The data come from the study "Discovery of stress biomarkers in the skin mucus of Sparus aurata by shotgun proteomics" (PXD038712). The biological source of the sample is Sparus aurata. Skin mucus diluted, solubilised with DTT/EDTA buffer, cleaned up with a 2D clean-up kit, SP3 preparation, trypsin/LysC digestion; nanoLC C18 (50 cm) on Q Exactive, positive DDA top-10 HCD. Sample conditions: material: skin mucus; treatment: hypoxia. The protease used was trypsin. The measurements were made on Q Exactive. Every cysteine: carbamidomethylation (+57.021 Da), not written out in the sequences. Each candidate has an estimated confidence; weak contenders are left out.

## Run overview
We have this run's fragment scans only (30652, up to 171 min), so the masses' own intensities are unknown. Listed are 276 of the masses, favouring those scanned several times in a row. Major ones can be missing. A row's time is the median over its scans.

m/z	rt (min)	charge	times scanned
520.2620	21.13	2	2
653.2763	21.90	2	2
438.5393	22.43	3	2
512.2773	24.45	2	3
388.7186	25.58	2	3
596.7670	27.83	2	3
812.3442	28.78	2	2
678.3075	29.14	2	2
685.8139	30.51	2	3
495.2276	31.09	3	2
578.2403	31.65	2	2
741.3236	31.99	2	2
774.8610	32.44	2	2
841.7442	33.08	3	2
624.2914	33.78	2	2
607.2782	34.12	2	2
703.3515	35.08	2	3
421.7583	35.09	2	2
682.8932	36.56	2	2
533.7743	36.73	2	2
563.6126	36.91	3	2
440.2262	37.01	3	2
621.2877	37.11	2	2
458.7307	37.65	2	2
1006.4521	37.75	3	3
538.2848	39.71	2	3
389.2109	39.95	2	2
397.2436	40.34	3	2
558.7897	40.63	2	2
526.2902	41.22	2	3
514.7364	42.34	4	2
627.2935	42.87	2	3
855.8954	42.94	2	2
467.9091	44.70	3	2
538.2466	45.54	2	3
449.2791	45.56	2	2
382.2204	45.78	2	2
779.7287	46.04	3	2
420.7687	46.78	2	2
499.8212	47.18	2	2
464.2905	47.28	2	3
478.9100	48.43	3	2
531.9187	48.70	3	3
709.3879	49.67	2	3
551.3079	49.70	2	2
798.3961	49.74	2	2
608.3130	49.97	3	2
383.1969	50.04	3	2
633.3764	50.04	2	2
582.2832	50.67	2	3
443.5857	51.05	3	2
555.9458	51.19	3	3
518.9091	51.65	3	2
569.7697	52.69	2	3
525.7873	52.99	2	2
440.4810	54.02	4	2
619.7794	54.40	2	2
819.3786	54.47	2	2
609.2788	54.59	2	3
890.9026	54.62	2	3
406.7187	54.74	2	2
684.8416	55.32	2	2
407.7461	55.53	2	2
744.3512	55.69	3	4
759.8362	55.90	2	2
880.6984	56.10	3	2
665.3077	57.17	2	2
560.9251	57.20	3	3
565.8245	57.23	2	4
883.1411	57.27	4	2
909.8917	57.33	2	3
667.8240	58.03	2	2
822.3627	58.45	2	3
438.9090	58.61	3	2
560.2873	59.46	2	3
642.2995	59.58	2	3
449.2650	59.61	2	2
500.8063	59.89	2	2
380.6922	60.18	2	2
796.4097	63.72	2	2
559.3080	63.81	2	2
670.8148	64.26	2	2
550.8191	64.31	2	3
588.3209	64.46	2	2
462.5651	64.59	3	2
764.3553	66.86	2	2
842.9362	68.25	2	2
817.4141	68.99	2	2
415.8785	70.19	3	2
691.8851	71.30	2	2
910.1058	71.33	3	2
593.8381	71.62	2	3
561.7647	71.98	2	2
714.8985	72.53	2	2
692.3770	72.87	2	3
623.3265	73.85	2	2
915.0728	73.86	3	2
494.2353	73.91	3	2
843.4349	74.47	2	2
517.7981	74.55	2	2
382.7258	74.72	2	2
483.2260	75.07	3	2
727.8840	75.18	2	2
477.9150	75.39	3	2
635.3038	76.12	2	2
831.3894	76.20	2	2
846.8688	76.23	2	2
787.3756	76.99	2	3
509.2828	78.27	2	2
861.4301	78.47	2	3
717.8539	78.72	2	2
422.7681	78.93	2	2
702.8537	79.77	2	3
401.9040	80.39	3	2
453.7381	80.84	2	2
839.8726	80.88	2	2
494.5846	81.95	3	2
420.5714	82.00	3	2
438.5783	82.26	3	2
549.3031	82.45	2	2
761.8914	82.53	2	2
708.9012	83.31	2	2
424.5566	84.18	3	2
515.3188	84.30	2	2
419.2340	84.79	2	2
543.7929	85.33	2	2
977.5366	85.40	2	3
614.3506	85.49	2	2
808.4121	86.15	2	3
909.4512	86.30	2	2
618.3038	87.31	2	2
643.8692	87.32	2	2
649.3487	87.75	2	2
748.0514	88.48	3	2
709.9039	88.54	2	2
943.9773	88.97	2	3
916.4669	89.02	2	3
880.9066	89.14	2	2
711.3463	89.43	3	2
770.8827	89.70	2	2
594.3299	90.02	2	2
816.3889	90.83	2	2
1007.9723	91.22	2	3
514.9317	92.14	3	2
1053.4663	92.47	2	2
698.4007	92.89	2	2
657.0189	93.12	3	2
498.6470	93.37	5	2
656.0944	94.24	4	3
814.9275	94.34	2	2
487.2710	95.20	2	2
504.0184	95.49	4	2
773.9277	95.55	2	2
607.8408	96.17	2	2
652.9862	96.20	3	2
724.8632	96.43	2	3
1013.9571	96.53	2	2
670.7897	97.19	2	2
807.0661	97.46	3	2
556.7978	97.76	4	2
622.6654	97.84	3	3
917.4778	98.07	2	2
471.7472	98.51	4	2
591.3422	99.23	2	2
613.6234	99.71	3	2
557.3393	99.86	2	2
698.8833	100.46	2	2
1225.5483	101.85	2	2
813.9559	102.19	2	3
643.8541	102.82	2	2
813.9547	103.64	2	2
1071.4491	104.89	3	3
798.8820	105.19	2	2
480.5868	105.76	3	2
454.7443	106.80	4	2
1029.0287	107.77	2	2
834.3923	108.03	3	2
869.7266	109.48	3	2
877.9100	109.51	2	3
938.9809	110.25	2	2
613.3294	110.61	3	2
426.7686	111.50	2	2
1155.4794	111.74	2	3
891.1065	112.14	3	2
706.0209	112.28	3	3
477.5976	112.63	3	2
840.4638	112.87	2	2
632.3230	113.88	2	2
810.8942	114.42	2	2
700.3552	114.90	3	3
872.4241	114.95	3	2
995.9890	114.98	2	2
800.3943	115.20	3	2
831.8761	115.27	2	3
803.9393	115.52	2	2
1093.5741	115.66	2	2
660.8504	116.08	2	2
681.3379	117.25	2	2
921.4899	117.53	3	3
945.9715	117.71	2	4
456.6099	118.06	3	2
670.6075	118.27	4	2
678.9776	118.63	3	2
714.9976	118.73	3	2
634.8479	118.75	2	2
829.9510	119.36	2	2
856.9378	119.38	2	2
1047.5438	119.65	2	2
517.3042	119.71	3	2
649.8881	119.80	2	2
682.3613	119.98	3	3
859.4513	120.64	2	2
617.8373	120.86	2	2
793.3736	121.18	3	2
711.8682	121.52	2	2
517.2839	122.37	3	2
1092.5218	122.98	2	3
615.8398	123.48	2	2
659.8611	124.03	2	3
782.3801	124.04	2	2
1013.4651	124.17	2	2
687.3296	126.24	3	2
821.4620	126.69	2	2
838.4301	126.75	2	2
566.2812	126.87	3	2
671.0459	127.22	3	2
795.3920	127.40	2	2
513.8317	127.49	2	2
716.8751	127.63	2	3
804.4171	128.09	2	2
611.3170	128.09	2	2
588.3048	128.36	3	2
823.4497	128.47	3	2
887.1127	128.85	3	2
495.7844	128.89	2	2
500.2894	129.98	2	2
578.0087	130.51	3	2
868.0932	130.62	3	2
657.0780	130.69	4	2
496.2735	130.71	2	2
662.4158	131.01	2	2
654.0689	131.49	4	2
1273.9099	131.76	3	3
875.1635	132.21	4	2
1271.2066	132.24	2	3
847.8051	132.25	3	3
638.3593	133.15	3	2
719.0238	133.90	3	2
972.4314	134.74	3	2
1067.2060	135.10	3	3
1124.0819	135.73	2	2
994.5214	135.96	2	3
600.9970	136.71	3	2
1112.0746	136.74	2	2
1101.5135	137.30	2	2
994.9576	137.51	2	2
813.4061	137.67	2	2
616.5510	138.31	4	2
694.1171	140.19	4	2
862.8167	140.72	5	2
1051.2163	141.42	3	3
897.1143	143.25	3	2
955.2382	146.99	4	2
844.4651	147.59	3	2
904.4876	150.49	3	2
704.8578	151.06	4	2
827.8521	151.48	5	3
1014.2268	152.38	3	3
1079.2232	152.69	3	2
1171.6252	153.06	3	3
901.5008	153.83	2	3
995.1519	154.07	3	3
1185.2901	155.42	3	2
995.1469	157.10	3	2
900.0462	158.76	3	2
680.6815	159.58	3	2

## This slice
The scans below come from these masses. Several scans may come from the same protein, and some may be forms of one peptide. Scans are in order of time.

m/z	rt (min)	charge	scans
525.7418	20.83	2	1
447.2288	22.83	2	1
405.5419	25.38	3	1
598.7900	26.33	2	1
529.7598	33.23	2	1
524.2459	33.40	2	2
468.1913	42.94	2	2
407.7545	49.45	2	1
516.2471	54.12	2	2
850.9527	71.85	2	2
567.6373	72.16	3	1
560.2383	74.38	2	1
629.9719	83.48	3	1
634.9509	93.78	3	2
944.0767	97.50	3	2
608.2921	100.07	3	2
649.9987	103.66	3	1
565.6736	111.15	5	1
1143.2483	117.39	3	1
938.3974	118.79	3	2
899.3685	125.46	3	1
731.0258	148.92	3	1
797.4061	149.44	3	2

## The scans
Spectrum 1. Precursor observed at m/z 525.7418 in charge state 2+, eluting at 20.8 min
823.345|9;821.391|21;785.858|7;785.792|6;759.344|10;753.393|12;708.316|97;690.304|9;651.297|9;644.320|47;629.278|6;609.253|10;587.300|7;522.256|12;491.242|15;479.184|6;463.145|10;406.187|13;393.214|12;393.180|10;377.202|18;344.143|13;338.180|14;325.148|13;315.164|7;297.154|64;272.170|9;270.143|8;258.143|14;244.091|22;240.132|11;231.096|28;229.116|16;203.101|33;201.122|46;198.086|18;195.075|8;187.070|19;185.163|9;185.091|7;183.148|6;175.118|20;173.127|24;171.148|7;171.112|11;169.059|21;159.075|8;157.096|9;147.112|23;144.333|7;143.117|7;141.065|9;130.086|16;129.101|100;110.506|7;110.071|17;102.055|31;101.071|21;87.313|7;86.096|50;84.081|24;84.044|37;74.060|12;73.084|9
Explained peaks: 147.11 y1; 393.21 y3; 522.26 y4; 651.30 y5; 708.32 y6; 187.07 b2; 244.09 b3; 129.10 y1-H2O; 130.09 y1-NH3; 587.30 y5-CH4SO; 644.32 y6-CH4SO; 690.30 y6-H2O; 169.06 b2-H2O; 325.15 b4-H2O; 102.06 a1; 159.08 a2; 463.15 int. GEEM(ox); 84.04 immonium E-H2O; 84.08 immonium K-NH3
Suggested sequence: EGGVGEEM(ox)VK
Estimated confidence: very high, 99%

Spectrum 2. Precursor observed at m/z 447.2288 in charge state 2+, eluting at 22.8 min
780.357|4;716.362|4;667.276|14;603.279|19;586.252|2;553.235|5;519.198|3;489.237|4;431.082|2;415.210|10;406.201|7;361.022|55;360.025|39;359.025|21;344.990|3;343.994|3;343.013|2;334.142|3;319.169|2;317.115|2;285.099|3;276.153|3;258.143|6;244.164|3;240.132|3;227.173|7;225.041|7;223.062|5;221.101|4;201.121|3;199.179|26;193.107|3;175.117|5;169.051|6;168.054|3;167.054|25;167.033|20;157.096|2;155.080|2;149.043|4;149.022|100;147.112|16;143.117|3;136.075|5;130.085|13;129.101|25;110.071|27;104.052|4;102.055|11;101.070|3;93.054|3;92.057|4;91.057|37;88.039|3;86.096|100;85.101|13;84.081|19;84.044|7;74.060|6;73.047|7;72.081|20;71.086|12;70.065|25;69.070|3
Explained peaks: 175.12 y1; 319.17 y3; 406.20 y4; 553.24 y5; 667.28 y6; 334.14 y6++; 780.36 y7; 227.17 b2; 489.24 y5-CH4SO; 603.28 y6-CH4SO; 716.36 y7-CH4SO; 199.18 a2; 86.10 immonium L/I; 104.05 immonium M
Suggested sequence: ILNM(ox)SSGR
Estimated confidence: very high, 99%

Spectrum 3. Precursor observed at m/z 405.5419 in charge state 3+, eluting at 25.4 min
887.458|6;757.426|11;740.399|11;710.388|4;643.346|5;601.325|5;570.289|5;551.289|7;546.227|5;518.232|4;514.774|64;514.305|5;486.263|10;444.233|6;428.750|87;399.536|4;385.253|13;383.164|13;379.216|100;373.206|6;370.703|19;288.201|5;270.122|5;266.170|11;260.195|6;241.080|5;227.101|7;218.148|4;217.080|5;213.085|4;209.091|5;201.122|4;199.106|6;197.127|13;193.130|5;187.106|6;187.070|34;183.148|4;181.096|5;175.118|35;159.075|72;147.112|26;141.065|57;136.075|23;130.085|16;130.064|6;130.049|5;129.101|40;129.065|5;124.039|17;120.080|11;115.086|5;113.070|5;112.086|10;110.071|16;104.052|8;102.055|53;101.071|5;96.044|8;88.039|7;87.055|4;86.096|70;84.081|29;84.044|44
Explained peaks: 175.12 y1; 266.17 y4++; 757.43 y6; 379.22 y6++; 428.75 y7++; 486.26 y8++; 514.77 y9++; 187.07 b2; 514.31 y4-NH3; 643.35 y5-NH3; 740.40 y6-NH3; 370.70 y6-NH3++; 570.29 y10-H2O++; 159.08 a2; 399.54 parent-H2O+++; 197.13 int. VP; 199.11 int. PE-CO; 201.12 int. SI; 209.09 int. PE-H2O; 217.08 int. ES; 227.10 int. PE; 84.04 immonium E-H2O; 86.10 immonium L/I; 88.04 immonium D; 102.06 immonium E; 112.09 immonium R-NH3
Suggested sequence: GEGDVPESIRR
Estimated confidence: very high, 99%

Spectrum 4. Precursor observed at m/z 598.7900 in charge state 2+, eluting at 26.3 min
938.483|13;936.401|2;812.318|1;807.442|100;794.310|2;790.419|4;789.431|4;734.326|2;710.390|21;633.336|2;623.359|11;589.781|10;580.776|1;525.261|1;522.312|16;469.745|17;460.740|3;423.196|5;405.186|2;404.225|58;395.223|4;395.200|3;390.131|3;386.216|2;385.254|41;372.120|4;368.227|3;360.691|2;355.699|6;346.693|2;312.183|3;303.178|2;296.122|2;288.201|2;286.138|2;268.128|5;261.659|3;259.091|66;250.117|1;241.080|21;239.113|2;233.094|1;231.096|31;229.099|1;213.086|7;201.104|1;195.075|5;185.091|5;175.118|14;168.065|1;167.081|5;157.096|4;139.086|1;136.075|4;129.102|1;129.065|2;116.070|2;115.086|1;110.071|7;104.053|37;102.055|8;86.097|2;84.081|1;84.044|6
Explained peaks: 175.12 y1; 288.20 y2; 385.25 y3; 522.31 y4; 623.36 y5; 312.18 y5++; 710.39 y6; 355.70 y6++; 807.44 y7; 404.23 y7++; 938.48 y8; 469.75 y8++; 259.09 b2; 390.13 b3; 812.32 b7; 368.23 y3-NH3; 303.18 y5-H2O++; 346.69 y6-H2O++; 789.43 y7-H2O; 790.42 y7-NH3; 395.22 y7-H2O++; 460.74 y8-H2O++; 525.26 y9-H2O++; 241.08 b2-H2O; 372.12 b3-H2O; 794.31 b7-H2O; 102.06 a1; 231.10 a2; 589.78 parent-H2O++; 157.10 int. PS-CO; 167.08 int. PS-H2O; 185.09 int. PS; 201.10 int. MP-CO; 229.10 int. MP; 239.11 int. TH; 268.13 int. PST-H2O; 286.14 int. PST; 423.20 int. PSTH; 633.34 int. PSTHPI; 84.04 immonium E-H2O; 86.10 immonium L/I; 104.05 immonium M; 110.07 immonium H
Suggested sequence: EEMPSTHPIR
Estimated confidence: very high, 99%

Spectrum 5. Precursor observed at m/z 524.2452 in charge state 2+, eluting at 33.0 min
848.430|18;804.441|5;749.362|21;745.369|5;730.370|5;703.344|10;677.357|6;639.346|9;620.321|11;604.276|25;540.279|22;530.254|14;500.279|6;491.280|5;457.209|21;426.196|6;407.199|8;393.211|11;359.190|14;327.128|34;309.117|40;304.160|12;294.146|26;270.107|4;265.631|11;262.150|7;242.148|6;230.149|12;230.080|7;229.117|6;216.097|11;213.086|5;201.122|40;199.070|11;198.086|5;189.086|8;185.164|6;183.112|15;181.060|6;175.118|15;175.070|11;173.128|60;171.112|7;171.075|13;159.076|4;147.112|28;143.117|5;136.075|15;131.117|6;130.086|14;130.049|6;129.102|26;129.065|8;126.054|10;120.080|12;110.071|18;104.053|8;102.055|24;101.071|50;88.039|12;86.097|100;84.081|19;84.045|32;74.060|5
Explained peaks: 147.11 y1; 294.15 y2; 457.21 y3; 604.28 y4; 703.34 y5; 129.10 y1-H2O; 130.09 y1-NH3; 230.15 y2-CH4SO; 393.21 y3-CH4SO; 540.28 y4-CH4SO; 639.35 y5-CH4SO; 199.07 b2-H2O; 327.13 b3-H2O; 426.20 b4-H2O; 102.06 a1; 189.09 a2; 84.05 immonium E-H2O; 84.08 immonium K-NH3; 101.07 immonium Q; 104.05 immonium M; 120.08 immonium F; 136.08 immonium Y
Suggested sequence: ESQVFYM(ox)K
Estimated confidence: very high, 99%

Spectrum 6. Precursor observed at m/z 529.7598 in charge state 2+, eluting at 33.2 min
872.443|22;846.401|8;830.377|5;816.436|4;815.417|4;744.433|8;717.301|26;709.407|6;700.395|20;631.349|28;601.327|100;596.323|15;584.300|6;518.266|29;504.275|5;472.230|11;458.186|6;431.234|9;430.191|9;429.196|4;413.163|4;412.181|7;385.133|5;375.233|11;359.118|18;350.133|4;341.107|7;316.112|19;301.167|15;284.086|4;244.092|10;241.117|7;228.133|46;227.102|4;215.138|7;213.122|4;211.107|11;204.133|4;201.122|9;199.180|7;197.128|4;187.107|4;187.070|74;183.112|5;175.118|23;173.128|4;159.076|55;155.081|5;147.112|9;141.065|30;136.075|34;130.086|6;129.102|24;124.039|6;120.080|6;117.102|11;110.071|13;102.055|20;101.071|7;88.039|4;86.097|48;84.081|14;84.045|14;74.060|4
Against scan 3, the neutral mass is about 156.10 Da lighter. Recurring here: that scan's b2 and y1. Shifted by that mass, divided by the ion's charge: scan 3's y6 to 601.33 (y5 here), y6++ to 301.17 (y5++ here).
Explained peaks: 175.12 y1; 375.23 y3; 504.28 y4; 601.33 y5; 301.17 y5++; 700.40 y6; 815.42 y7; 872.44 y8; 187.07 b2; 244.09 b3; 359.12 b4; 458.19 b5; 584.30 y5-NH3; 341.11 b4-H2O; 159.08 a2; 430.19 a5; 173.13 int. SI-CO; 183.11 int. SI-H2O; 197.13 int. VP; 201.12 int. SI; 227.10 int. PE; 84.05 immonium E-H2O; 86.10 immonium L/I; 88.04 immonium D; 102.06 immonium E
Suggested sequence: GEGDVPESIR
Estimated confidence: very high, 99%
Apparently also in the isolation window: GEEILSGAQR, charge 2, m/z 530.28; its peaks: 316.11 b3; 429.20 b4; 431.23 y4; 518.27 y5; 631.35 y6; 744.43 y7

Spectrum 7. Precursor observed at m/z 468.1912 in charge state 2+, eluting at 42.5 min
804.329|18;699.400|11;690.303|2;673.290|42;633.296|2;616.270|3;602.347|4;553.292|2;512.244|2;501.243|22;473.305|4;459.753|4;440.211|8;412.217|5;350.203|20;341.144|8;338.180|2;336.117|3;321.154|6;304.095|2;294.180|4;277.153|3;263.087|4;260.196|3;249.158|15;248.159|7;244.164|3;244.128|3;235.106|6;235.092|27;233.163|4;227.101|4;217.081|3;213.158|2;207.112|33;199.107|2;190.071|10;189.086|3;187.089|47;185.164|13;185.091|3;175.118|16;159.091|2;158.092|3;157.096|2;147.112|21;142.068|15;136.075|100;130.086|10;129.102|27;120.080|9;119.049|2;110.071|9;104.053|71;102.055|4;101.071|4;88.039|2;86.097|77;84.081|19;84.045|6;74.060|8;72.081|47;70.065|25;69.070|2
Explained peaks: 175.12 y1; 338.18 y2; 501.24 y3; 616.27 y4; 673.29 y5; 804.33 y6; 263.09 b2; 158.09 y1-NH3; 321.15 y2-NH3; 235.09 a2; 304.10 int. MGD; 336.12 int. GDY; 88.04 immonium D; 104.05 immonium M; 136.08 immonium Y
Suggested sequence: MMGDYYR
Estimated confidence: very high, 99%

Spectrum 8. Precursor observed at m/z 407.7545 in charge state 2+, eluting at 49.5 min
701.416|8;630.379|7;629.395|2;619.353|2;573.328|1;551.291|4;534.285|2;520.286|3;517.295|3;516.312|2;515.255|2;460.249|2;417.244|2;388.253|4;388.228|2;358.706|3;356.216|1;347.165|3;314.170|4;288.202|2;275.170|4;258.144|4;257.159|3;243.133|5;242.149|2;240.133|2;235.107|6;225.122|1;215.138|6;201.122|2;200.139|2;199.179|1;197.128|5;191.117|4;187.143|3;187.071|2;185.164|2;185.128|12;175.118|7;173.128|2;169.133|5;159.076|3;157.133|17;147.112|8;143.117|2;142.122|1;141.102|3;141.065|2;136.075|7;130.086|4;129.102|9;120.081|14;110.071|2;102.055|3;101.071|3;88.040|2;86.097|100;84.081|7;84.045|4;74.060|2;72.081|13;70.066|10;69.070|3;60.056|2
Explained peaks: 147.11 y1; 275.17 y2; 388.25 y3; 517.30 y4; 630.38 y5; 701.42 y6; 185.13 b2; 129.10 y1-H2O; 130.09 y1-NH3; 257.16 y2-H2O; 258.14 y2-NH3; 157.13 a2; 215.14 int. LE-CO; 225.12 int. LE-H2O; 242.15 int. LQ; 243.13 int. LE; 314.17 int. ALE; 356.22 int. LEL; 84.05 immonium E-H2O; 84.08 immonium K-NH3; 86.10 immonium L/I; 101.07 immonium Q; 102.06 immonium E
Suggested sequence: IALELQK
Estimated confidence: very high, 99%

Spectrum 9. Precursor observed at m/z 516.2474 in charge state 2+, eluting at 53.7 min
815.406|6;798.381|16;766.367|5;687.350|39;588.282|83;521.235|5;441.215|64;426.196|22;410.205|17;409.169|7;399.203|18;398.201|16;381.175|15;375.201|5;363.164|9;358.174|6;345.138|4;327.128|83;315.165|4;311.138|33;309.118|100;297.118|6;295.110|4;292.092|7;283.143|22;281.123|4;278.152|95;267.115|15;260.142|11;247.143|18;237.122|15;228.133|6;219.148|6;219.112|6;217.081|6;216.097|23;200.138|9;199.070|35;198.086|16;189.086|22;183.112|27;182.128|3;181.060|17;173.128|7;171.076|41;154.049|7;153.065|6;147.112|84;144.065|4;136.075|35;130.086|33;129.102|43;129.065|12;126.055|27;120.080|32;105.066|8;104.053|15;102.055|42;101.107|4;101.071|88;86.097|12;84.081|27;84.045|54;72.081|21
Against scan 5, the neutral mass is about 16.00 Da lighter. Shared peaks include scan 5's y1. Moved by the same mass: scan 5's y2 to 278.15, y3 to 441.22, y4 to 588.28, y5 to 687.35.
Explained peaks: 147.11 y1; 278.15 y2; 441.22 y3; 588.28 y4; 687.35 y5; 815.41 y6; 217.08 b2; 345.14 b3; 129.10 y1-H2O; 130.09 y1-NH3; 260.14 y2-H2O; 798.38 y6-NH3; 199.07 b2-H2O; 327.13 b3-H2O; 426.20 b4-H2O; 102.06 a1; 189.09 a2; 198.09 int. SQ-H2O; 200.14 int. QV-CO; 216.10 int. SQ; 219.15 int. VF-CO; 228.13 int. QV; 247.14 int. VF; 267.12 int. YM-CO; 283.14 int. FY-CO; 295.11 int. YM; 311.14 int. FY; 315.17 int. SQV; 375.20 int. QVF; 410.21 int. VFY; 72.08 immonium V; 84.05 immonium E-H2O; 84.08 immonium K-NH3; 101.07 immonium Q; 101.11 immonium K; 104.05 immonium M; 120.08 immonium F; 136.08 immonium Y
Suggested sequence: ESQVFYMK
Estimated confidence: very high, 99%

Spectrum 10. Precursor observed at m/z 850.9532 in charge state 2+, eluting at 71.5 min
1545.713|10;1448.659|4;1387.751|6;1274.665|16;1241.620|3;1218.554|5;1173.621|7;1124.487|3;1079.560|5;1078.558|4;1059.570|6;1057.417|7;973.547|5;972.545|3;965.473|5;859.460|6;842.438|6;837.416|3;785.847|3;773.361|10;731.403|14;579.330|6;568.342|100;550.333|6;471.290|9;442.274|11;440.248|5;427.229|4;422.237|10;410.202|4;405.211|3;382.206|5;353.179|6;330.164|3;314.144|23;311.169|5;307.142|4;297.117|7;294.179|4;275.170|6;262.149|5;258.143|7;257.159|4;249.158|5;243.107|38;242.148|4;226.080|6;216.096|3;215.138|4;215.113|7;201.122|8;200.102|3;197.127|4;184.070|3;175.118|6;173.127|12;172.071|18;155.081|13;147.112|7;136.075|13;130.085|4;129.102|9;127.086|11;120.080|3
Explained peaks: 147.11 y1; 275.17 y2; 471.29 y4; 568.34 y5; 731.40 y6; 859.46 y7; 972.55 y8; 1059.57 y9; 1173.62 y10; 1274.67 y11; 1387.75 y12; 172.07 b2; 243.11 b3; 314.14 b4; 427.23 b5; 842.44 b9; 129.10 y1-H2O; 130.09 y1-NH3; 257.16 y2-H2O; 258.14 y2-NH3; 226.08 b3-NH3; 297.12 b4-NH3; 410.20 b5-NH3; 215.11 a3; 173.13 int. SI-CO; 197.13 int. PV; 200.10 int. GAA; 201.12 int. SI; 215.14 int. LT; 216.10 int. TN; 242.15 int. IQ; 294.18 int. PPV; 405.21 int. IQY; 422.24 int. PPVQ; 136.08 immonium Y
Suggested sequence: NGAALTNSIQYPPVQK
Estimated confidence: very high, 99%

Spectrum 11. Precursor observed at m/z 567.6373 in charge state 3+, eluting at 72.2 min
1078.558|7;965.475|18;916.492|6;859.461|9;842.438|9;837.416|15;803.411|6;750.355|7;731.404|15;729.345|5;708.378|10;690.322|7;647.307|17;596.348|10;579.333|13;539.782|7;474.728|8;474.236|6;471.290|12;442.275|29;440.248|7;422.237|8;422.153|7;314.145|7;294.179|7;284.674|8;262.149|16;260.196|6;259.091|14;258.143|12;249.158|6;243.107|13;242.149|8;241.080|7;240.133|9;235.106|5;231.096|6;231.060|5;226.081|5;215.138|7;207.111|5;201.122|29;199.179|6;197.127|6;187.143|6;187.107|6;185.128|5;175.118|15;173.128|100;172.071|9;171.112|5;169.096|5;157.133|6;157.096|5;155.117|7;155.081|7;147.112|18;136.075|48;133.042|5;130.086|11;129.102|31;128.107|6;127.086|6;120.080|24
Same neutral mass as scan 10, at another charge. Shared peaks include scan 10's b2, b3, b4, b9, y1, y4, y6 and y7.
Explained peaks: 147.11 y1; 471.29 y4; 284.67 y5++; 731.40 y6; 859.46 y7; 172.07 b2; 243.11 b3; 314.15 b4; 729.35 b8; 842.44 b9; 129.10 y1-H2O; 130.09 y1-NH3; 258.14 y2-NH3; 226.08 b3-NH3; 294.18 int. PPV; 422.24 int. PPVQ; 136.08 immonium Y
Suggested sequence: NGAALTNSIQYPPVQK
Estimated confidence: very high, 99%
Apparently also in the isolation window: TVEEYLQEEHPGLR, charge 3, m/z 567.29; its peaks: 175.12 y1; 201.12 b2; 442.28 y4; 579.33 y5; 708.38 y6; 837.42 y7; 965.48 y8; 1078.56 y9

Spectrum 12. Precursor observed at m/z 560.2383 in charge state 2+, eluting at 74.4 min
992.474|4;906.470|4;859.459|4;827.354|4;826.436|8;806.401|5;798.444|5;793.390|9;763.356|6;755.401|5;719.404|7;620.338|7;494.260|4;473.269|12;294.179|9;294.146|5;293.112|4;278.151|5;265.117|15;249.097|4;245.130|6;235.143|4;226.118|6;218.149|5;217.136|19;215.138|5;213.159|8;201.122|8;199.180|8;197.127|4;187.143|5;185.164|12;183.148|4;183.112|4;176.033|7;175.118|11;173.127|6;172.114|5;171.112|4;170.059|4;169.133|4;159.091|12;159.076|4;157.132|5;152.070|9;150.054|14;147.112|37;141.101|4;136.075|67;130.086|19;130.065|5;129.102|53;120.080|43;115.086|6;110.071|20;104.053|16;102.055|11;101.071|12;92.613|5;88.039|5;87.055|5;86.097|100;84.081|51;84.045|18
Explained peaks: 147.11 y1; 294.15 y2; 494.26 y4; 827.35 y7; 293.11 b2; 129.10 y1-H2O; 130.09 y1-NH3; 763.36 y7-CH4SO; 265.12 a2; 84.05 immonium E-H2O; 84.08 immonium K-NH3; 86.10 immonium L/I; 88.04 immonium D; 102.06 immonium E; 104.05 immonium M; 136.08 immonium Y
Suggested sequence: YEDM(ox)ASLM(ox)K
Estimated confidence: very high, 98%

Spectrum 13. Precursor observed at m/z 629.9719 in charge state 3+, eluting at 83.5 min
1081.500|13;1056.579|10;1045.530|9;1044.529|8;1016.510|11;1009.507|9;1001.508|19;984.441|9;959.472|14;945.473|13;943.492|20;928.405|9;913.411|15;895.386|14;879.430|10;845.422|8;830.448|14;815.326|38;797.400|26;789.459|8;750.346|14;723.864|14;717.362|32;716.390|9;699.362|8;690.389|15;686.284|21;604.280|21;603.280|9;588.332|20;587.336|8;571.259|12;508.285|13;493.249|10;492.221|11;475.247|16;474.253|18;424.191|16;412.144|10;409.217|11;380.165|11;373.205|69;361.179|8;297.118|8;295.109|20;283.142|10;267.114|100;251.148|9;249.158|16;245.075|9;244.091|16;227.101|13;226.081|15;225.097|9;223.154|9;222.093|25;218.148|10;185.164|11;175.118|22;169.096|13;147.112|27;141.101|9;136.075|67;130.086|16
Explained peaks: 147.11 y1; 373.21 y3; 474.25 y4; 587.34 y5; 1001.51 y9; 723.86 y13++; 797.40 y14++; 295.11 b2; 130.09 y1-NH3; 267.11 a2; 136.08 immonium Y
Suggested sequence: MYFTSEKGDEILTPEK
Estimated confidence: high, 90%

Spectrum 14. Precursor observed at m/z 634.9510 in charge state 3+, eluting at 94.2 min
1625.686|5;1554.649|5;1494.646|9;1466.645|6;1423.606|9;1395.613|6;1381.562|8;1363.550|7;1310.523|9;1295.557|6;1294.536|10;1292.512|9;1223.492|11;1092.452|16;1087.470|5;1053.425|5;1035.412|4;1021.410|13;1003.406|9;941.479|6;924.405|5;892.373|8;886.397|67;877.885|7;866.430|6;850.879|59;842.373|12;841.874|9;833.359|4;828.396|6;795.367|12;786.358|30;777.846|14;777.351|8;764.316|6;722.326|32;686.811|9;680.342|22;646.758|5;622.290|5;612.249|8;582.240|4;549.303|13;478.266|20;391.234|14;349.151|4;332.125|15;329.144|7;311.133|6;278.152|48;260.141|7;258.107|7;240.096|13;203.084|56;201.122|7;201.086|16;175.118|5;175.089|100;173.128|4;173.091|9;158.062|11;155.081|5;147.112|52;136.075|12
Explained peaks: 147.11 y1; 278.15 y2; 391.23 y3; 478.27 y4; 549.30 y5; 680.34 y6; 795.37 y7; 924.41 y8; 1087.47 y9; 622.29 y10++; 686.81 y11++; 722.33 y12++; 786.36 y13++; 850.88 y14++; 886.40 y15++; 203.08 b2; 332.13 b3; 1223.49 b10; 612.25 b10++; 1625.69 b14; 260.14 y2-H2O; 777.35 y7-H2O; 777.85 y13-NH3++; 841.87 y14-H2O++; 842.37 y14-NH3++; 877.89 y15-NH3++; 175.09 a2; 173.09 int. AE-CO; 173.13 int. SL-CO; 201.09 int. AE; 201.12 int. SL; 240.10 int. EQ-H2O; 258.11 int. EQ; 311.13 int. AEQ-H2O; 329.14 int. AEQ; 136.08 immonium Y
Suggested sequence: MAEQAERYEDMASLMK
Estimated confidence: very high, 99%

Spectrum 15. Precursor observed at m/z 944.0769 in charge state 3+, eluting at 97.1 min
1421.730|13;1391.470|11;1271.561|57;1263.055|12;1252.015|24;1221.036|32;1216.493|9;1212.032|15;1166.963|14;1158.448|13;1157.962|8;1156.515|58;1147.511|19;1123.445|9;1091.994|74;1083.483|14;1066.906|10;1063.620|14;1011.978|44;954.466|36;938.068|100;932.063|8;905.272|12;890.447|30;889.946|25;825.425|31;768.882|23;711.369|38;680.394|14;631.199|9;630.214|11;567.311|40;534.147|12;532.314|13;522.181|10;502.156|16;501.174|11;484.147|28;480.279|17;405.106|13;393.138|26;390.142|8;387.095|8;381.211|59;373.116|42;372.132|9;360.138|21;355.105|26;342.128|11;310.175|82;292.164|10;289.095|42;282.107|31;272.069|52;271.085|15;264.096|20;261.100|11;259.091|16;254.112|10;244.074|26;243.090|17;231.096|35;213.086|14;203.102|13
Explained peaks: 310.18 y2; 381.21 y3; 480.28 y4; 567.31 y5; 680.39 y6; 1063.62 y9; 532.31 y9++; 1421.73 y12; 711.37 y12++; 768.88 y13++; 825.43 y14++; 889.95 y15++; 954.47 y16++; 1011.98 y17++; 1091.99 y18++; 1156.52 y19++; 1221.04 y20++; 1271.56 y21++; 289.10 b2; 390.14 b3; 292.16 y2-H2O; 1083.48 y18-NH3++; 1147.51 y19-H2O++; 1212.03 y20-H2O++; 1263.06 y21-NH3++; 271.09 b2-H2O; 272.07 b2-NH3; 372.13 b3-H2O; 373.12 b3-NH3; 501.17 b4-H2O; 502.16 b4-NH3; 630.21 b5-H2O; 631.20 b5-NH3; 905.27 b7-H2O; 1391.47 b11-H2O; 1066.91 b17-H2O++; 1123.45 b18-H2O++; 1166.96 b19-H2O++; 1216.49 b20-H2O++; 1252.02 b21-H2O++; 261.10 a2; 938.07 parent-H2O+++; 203.10 int. TE-CO; 213.09 int. TE-H2O; 231.10 int. TE; 259.09 int. EE; 342.13 int. TEE-H2O; 360.14 int. TEE; 387.10 int. ECD-H2O; 405.11 int. ECD; 534.15 int. EECD; 890.45 y15++ isotope
Suggested sequence: QCTEECDEELDNEDRNLLSVAYK
Estimated confidence: very high, 99%

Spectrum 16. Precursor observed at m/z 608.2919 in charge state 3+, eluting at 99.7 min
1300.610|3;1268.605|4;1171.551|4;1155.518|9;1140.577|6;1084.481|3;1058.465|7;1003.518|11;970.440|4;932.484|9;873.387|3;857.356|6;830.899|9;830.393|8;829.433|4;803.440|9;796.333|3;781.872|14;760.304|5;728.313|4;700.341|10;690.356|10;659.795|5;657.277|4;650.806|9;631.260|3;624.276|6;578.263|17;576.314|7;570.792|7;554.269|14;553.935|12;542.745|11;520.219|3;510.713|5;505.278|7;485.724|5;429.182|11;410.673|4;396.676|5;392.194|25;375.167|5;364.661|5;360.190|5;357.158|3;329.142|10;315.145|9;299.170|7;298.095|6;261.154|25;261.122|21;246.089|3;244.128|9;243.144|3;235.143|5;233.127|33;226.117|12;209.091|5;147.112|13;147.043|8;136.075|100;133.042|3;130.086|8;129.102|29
Explained peaks: 147.11 y1; 261.15 y2; 392.19 y3; 505.28 y4; 576.31 y5; 690.36 y6; 803.44 y7; 932.48 y8; 1003.52 y9; 1140.58 y10; 570.79 y10++; 1300.61 y11; 650.81 y11++; 700.34 y12++; 781.87 y13++; 830.39 y14++; 553.94 y14+++; 261.12 b2; 410.67 b6++; 510.71 b8++; 624.28 b10++; 659.80 b11++; 129.10 y1-H2O; 130.09 y1-NH3; 243.14 y2-H2O; 244.13 y2-NH3; 375.17 y3-NH3; 233.13 a2; 246.09 int. MN; 298.10 int. CH; 299.17 int. LNA; 360.19 int. PYV; 520.22 int. PYVC; 657.28 int. PYVCH; 728.31 int. PYVCHA; 133.04 immonium C(cam); 136.08 immonium Y; 554.27 y14+++ isotope; 830.90 y14++ isotope
Suggested sequence: YPYVCHAELNAIMNK
Estimated confidence: very high, 99%

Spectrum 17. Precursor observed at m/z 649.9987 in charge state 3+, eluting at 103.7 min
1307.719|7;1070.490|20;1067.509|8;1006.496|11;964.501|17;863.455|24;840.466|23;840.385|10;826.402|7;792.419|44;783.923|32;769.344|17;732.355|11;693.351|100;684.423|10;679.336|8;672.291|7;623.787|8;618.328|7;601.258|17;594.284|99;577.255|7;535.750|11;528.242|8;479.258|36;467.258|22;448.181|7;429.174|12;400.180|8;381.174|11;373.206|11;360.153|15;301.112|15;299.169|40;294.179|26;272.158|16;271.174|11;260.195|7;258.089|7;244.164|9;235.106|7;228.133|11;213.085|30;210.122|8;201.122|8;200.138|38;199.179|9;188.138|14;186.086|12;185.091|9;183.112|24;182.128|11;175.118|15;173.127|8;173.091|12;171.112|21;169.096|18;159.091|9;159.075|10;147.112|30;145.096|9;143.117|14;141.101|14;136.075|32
Explained peaks: 147.11 y1; 294.18 y2; 479.26 y4; 594.28 y5; 693.35 y6; 792.42 y7; 863.46 y8; 964.50 y9; 171.11 b2; 299.17 b3; 467.26 b5; 679.34 b7; 826.40 b8; 577.26 y5-NH3; 732.36 y14-H2O++; 1067.51 b11-H2O; 143.12 a2; 271.17 a3; 141.10 int. PA-CO; 145.10 int. AT-CO; 159.08 int. SA; 169.10 int. PA; 173.09 int. AT; 185.09 int. PD-CO; 186.09 int. GQ; 213.09 int. PD; 235.11 int. FS; 272.16 int. TAV; 301.11 int. N(deam)GQ; 360.15 int. PDF; 381.17 int. PAPD; 400.18 int. VN(deam)GQ; 448.18 int. N(deam)GQF; 528.24 int. PAPDF
Suggested sequence: IGQPAPDFSATAVVN(deam)GQFK
Estimated confidence: very high, 99%

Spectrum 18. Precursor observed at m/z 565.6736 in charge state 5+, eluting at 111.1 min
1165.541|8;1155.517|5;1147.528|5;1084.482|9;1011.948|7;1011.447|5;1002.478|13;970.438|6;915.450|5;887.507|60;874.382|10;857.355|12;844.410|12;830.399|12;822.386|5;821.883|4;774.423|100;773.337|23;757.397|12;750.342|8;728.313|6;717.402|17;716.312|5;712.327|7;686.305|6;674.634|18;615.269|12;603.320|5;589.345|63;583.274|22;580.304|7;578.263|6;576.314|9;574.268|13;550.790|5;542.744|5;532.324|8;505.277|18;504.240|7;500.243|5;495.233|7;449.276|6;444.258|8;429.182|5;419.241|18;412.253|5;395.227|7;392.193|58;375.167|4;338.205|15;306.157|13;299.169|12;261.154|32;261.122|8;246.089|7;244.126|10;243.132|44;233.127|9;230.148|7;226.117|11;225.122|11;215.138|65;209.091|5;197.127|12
Compared with scan 16, this peptide measures about 1001.48 Da heavier. Recurring here: that scan's y2, y3, y4, y5 and y14++. Shifted by that mass, divided by the ion's charge: scan 16's b8++ to 1011.45 (b17++ here).
Explained peaks: 261.15 y2; 392.19 y3; 505.28 y4; 576.31 y5; 830.40 y14++; 773.34 b7; 874.38 b8; 1002.48 b9; 1165.54 b10; 583.27 b10++; 1011.45 b17++; 674.63 b17+++; 712.33 b18+++; 750.34 b19+++; 244.13 y2-NH3; 375.17 y3-NH3; 915.45 y8-NH3; 821.88 y14-NH3++; 857.36 b8-NH3; 429.18 b8-NH3++; 1147.53 b10-H2O; 574.27 b10-H2O++; 299.17 int. LNA; 412.25 int. LNAI; 500.24 int. DDRL; 728.31 int. PYVCHA; 822.39 y14-NH3++ isotope; 1011.95 b17++ isotope
Suggested sequence: SADDRLDTKYPYVCHAELNAIMNK
Estimated confidence: high, 90%

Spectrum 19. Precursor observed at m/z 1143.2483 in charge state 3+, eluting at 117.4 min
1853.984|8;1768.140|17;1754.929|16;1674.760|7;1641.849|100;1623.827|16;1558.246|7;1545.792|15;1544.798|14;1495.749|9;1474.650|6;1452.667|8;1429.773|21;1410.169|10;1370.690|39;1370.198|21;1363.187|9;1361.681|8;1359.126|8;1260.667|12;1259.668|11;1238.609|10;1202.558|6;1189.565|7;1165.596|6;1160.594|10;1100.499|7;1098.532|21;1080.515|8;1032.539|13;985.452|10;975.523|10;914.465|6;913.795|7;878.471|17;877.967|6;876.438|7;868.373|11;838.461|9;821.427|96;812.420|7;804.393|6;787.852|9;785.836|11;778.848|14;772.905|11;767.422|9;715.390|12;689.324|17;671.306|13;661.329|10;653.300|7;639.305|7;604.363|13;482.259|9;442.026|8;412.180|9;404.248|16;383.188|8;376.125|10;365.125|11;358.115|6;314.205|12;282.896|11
Explained peaks: 404.25 y4; 604.36 y6; 767.42 y7; 838.46 y8; 975.52 y9; 1032.54 y10; 1160.59 y11; 1259.67 y12; 1429.77 y14; 715.39 y14++; 314.21 b3; 689.32 b7; 1100.50 b11; 1623.83 y16-NH3; 812.42 y16-NH3++; 661.33 a7; 376.13 int. GCGT; 412.18 int. PQGE; 1260.67 y12 isotope
Suggested sequence: SLIGCGTPQGETSANTVLPNGLVQGHAYTVTGVK as its M+1 isotope
Estimated confidence: high, 90%

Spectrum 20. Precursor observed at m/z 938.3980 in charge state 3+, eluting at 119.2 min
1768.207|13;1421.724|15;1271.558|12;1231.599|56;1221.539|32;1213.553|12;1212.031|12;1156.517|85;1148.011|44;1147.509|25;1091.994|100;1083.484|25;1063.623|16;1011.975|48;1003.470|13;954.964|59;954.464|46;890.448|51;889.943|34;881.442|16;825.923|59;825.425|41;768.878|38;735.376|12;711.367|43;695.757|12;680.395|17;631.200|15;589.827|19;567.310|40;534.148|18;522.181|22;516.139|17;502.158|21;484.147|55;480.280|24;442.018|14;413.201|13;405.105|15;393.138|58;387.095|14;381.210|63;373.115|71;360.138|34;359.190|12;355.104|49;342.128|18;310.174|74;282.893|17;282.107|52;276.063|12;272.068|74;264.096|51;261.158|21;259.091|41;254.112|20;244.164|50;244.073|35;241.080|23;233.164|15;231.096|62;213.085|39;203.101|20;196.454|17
Relative to scan 15, the neutral mass is about 17.04 Da lighter. Shared peaks include scan 15's y13++, y14++, y15++, y16++, y17++, y18++, y19++ and y21++. Shifted by that mass: scan 15's b3 to 373.12.
Explained peaks: 310.17 y2; 381.21 y3; 480.28 y4; 567.31 y5; 680.40 y6; 1063.62 y9; 589.83 y10++; 1421.72 y12; 711.37 y12++; 768.88 y13++; 825.43 y14++; 889.94 y15++; 954.46 y16++; 1011.98 y17++; 1091.99 y18++; 1156.52 y19++; 1271.56 y21++; 272.07 b2; 373.12 b3; 502.16 b4; 631.20 b5; 881.44 y15-NH3++; 1003.47 y17-NH3++; 1083.48 y18-NH3++; 1147.51 y19-H2O++; 1148.01 y19-NH3++; 1212.03 y20-H2O++; 355.10 b3-H2O; 484.15 b4-H2O; 244.07 a2; 203.10 int. TE-CO; 213.09 int. TE-H2O; 231.10 int. TE; 241.08 int. EE-H2O; 259.09 int. EE; 276.06 int. CD; 342.13 int. TEE-H2O; 360.14 int. TEE; 387.10 int. ECD-H2O; 405.11 int. ECD; 534.15 int. EECD; 825.92 y14++ isotope; 890.45 y15++ isotope; 954.96 y16++ isotope
Suggested sequence: (pyro)-QCTEECDEELDNEDRNLLSVAYK
Estimated confidence: very high, 99%

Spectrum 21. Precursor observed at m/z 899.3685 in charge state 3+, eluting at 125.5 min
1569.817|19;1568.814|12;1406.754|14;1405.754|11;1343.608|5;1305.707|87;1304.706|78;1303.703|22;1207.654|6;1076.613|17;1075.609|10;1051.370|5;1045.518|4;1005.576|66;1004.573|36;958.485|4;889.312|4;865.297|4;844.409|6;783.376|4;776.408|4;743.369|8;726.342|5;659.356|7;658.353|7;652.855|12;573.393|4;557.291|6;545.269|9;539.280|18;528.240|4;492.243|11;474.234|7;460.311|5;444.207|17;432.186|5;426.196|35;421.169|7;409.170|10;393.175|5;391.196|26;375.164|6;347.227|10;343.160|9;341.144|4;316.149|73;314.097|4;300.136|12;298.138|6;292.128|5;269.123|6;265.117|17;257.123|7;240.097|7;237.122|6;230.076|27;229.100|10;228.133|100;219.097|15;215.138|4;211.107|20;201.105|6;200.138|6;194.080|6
Explained peaks: 219.10 y2; 316.15 y3; 230.08 b2; 343.16 b3; 444.21 b4; 557.29 b5; 743.37 b6; 844.41 b7; 298.14 y3-H2O; 426.20 b4-H2O; 539.28 b5-H2O; 726.34 b6-NH3; 375.16 int. WTS
Suggested sequence: DNLTLWTSDSCQADGEDSEQQPAE
Estimated confidence: high, 90%
Apparently also in the isolation window: VQYTPMAPGNYLISIK, charge 2, m/z 897.98; its peaks: 228.13 b2; 347.23 y3; 391.20 b3; 460.31 y4; 492.24 b4; 573.39 y5; 1004.57 y9; 1075.61 y10; 1303.70 y12

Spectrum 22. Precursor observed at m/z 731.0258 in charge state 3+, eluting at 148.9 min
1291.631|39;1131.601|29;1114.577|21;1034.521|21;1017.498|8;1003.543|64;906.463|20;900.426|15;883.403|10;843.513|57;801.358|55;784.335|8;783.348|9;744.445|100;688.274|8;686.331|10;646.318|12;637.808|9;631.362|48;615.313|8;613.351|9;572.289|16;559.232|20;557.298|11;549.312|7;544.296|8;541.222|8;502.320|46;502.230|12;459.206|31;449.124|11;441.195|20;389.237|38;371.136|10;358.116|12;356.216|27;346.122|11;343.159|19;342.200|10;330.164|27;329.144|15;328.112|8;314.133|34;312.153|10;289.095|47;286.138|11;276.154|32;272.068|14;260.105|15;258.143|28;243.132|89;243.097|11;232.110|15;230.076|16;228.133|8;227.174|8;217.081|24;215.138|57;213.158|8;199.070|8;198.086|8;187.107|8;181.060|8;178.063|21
Explained peaks: 276.15 y2; 389.24 y3; 502.32 y4; 631.36 y5; 744.45 y6; 843.51 y7; 1003.54 y8; 1131.60 y9; 1291.63 y10; 646.32 y10++; 243.13 b2; 330.16 b3; 459.21 b4; 572.29 b5; 686.33 b6; 801.36 b7; 900.43 b8; 258.14 y2-H2O; 613.35 y5-H2O; 1114.58 y9-NH3; 557.30 y9-H2O++; 637.81 y10-NH3++; 312.15 b3-H2O; 441.20 b4-H2O; 783.35 b7-H2O; 784.34 b7-NH3; 883.40 b8-NH3; 215.14 a2; 544.30 a5; 199.07 int. ES-H2O; 213.16 int. VL; 217.08 int. ES; 227.17 int. LL; 228.13 int. LN; 230.08 int. ND; 232.11 int. VC-CO; 260.11 int. VC; 289.10 int. CQ; 328.11 int. ESE-H2O; 329.14 int. NDV; 342.20 int. VLE; 343.16 int. LND; 346.12 int. ESE; 356.22 int. LEL; 449.12 int. CQC; 502.23 int. CVLE
Suggested sequence: IESELNDVCQCVLELLEK
Estimated confidence: very high, 99%

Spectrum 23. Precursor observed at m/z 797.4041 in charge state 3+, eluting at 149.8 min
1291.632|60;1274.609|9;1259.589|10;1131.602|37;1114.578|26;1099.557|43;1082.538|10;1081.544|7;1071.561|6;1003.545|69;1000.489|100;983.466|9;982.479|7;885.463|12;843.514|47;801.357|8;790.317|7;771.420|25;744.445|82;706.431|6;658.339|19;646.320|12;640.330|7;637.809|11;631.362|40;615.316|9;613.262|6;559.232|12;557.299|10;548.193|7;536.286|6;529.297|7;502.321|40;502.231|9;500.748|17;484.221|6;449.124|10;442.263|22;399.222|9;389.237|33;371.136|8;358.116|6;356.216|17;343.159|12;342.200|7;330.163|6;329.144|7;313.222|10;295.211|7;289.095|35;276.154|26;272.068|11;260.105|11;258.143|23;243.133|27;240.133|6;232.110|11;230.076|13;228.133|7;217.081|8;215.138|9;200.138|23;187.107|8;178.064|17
Compared with scan 22, this peptide measures about 199.13 Da heavier. The peaks in common include scan 22's y4, y5, y6, y7, y8, y9, y10 and y10++. Moved by the same mass: that scan's b2 to 442.26 (b4 here), b3 to 529.30 (b5 here), b4 to 658.34 (b6 here), b5 to 771.42 (b7 here), b6 to 885.46 (b8 here).
Explained peaks: 276.15 y2; 389.24 y3; 502.32 y4; 631.36 y5; 744.45 y6; 843.51 y7; 1003.55 y8; 1131.60 y9; 1291.63 y10; 646.32 y10++; 200.14 b2; 313.22 b3; 442.26 b4; 529.30 b5; 658.34 b6; 771.42 b7; 885.46 b8; 1000.49 b9; 500.75 b9++; 1099.56 b10; 1259.59 b11; 258.14 y2-H2O; 1114.58 y9-NH3; 557.30 y9-H2O++; 1274.61 y10-NH3; 637.81 y10-NH3++; 295.21 b3-H2O; 640.33 b6-H2O; 982.48 b9-H2O; 983.47 b9-NH3; 1081.54 b10-H2O; 1082.54 b10-NH3; 1071.56 a10; 215.14 int. IE-CO; 217.08 int. ES; 228.13 int. LN; 230.08 int. ND; 232.11 int. VC-CO; 243.13 int. IE; 260.11 int. VC; 289.10 int. CQ; 329.14 int. NDV; 330.16 int. IES; 342.20 int. VLE; 343.16 int. LND; 356.22 int. LEL; 449.12 int. CQC; 502.23 int. CVLE; 548.19 int. VCQC
Suggested sequence: AKIESELNDVCQCVLELLEK
Estimated confidence: very high, 99%

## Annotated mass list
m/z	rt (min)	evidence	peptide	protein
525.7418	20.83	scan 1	EGGVGEEM(ox)VK	rpz5
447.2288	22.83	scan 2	ILNM(ox)SSGR	HIBADH
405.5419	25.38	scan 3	GEGDVPESIRR	GALE
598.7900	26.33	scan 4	EEMPSTHPIR	ywhaz
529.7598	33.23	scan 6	GEGDVPESIR	GALE
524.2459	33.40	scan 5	ESQVFYM(ox)K	ywhaz
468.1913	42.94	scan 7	MMGDYYR	ywhaz
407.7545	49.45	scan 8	IALELQK	rpz5
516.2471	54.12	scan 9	ESQVFYMK	ywhaz
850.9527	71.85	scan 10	NGAALTNSIQYPPVQK	Ig-like domain-containing protein (A0A671USN8)
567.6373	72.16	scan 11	NGAALTNSIQYPPVQK	Ig-like domain-containing protein (A0A671USN8)
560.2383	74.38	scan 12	YEDM(ox)ASLM(ox)K	ywhaz
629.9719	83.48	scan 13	MYFTSEKGDEILTPEK	Ig-like domain-containing protein (A0A671USN8)
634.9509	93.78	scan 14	MAEQAERYEDMASLMK	ywhaz
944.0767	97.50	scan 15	QCTEECDEELDNEDRNLLSVAYK	ywhaz
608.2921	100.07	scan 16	YPYVCHAELNAIMNK	Deoxycytidylate deaminase (A0A671W2G8)
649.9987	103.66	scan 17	IGQPAPDFSATAVVN(deam)GQFK	prdx2
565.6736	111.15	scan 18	SADDRLDTKYPYVCHAELNAIMNK	Deoxycytidylate deaminase (A0A671W2G8)
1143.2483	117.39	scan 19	SLIGCGTPQGETSANTVLPNGLVQGHAYTVTGVK as its M+1 isotope	Zgc:136872 (A0A671WTC6)
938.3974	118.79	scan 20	(pyro)-QCTEECDEELDNEDRNLLSVAYK	ywhaz
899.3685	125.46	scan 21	DNLTLWTSDSCQADGEDSEQQPAE	ywhaz
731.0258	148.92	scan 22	IESELNDVCQCVLELLEK	ywhaz
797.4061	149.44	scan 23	AKIESELNDVCQCVLELLEK	ywhaz

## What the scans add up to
- Scans 1 and 8: 2 peptides of Rapunzel 5 (rpz5, A0A671W2N1). These scans cover residues 83-89 and 199-208 of its 393 residues.
- Scans 3 and 6: 2 peptides of UDP-glucose 4-epimerase (GALE, A0A671YU19). These scans cover residues 41-51 of its 363 residues.
- Scans 4, 5, 7, 9, 12, 14, 15, 20, 21, 22 and 23: 9 peptides of 14-3-3 domain-containing protein (ywhaz, A0A671TNW1). These scans cover residues 13-51, 85-104, 114-128, 159-168 and 224-247 of its 247 residues.
- Scans 10, 11 and 13: 2 peptides of Ig-like domain-containing protein (A0A671USN8). These scans cover residues 179-194 and 390-405 of its 582 residues.
- Scans 16 and 18: 2 peptides of Deoxycytidylate deaminase (LOC115581070, A0A671W2G8). These scans cover residues 54-77 of its 141 residues.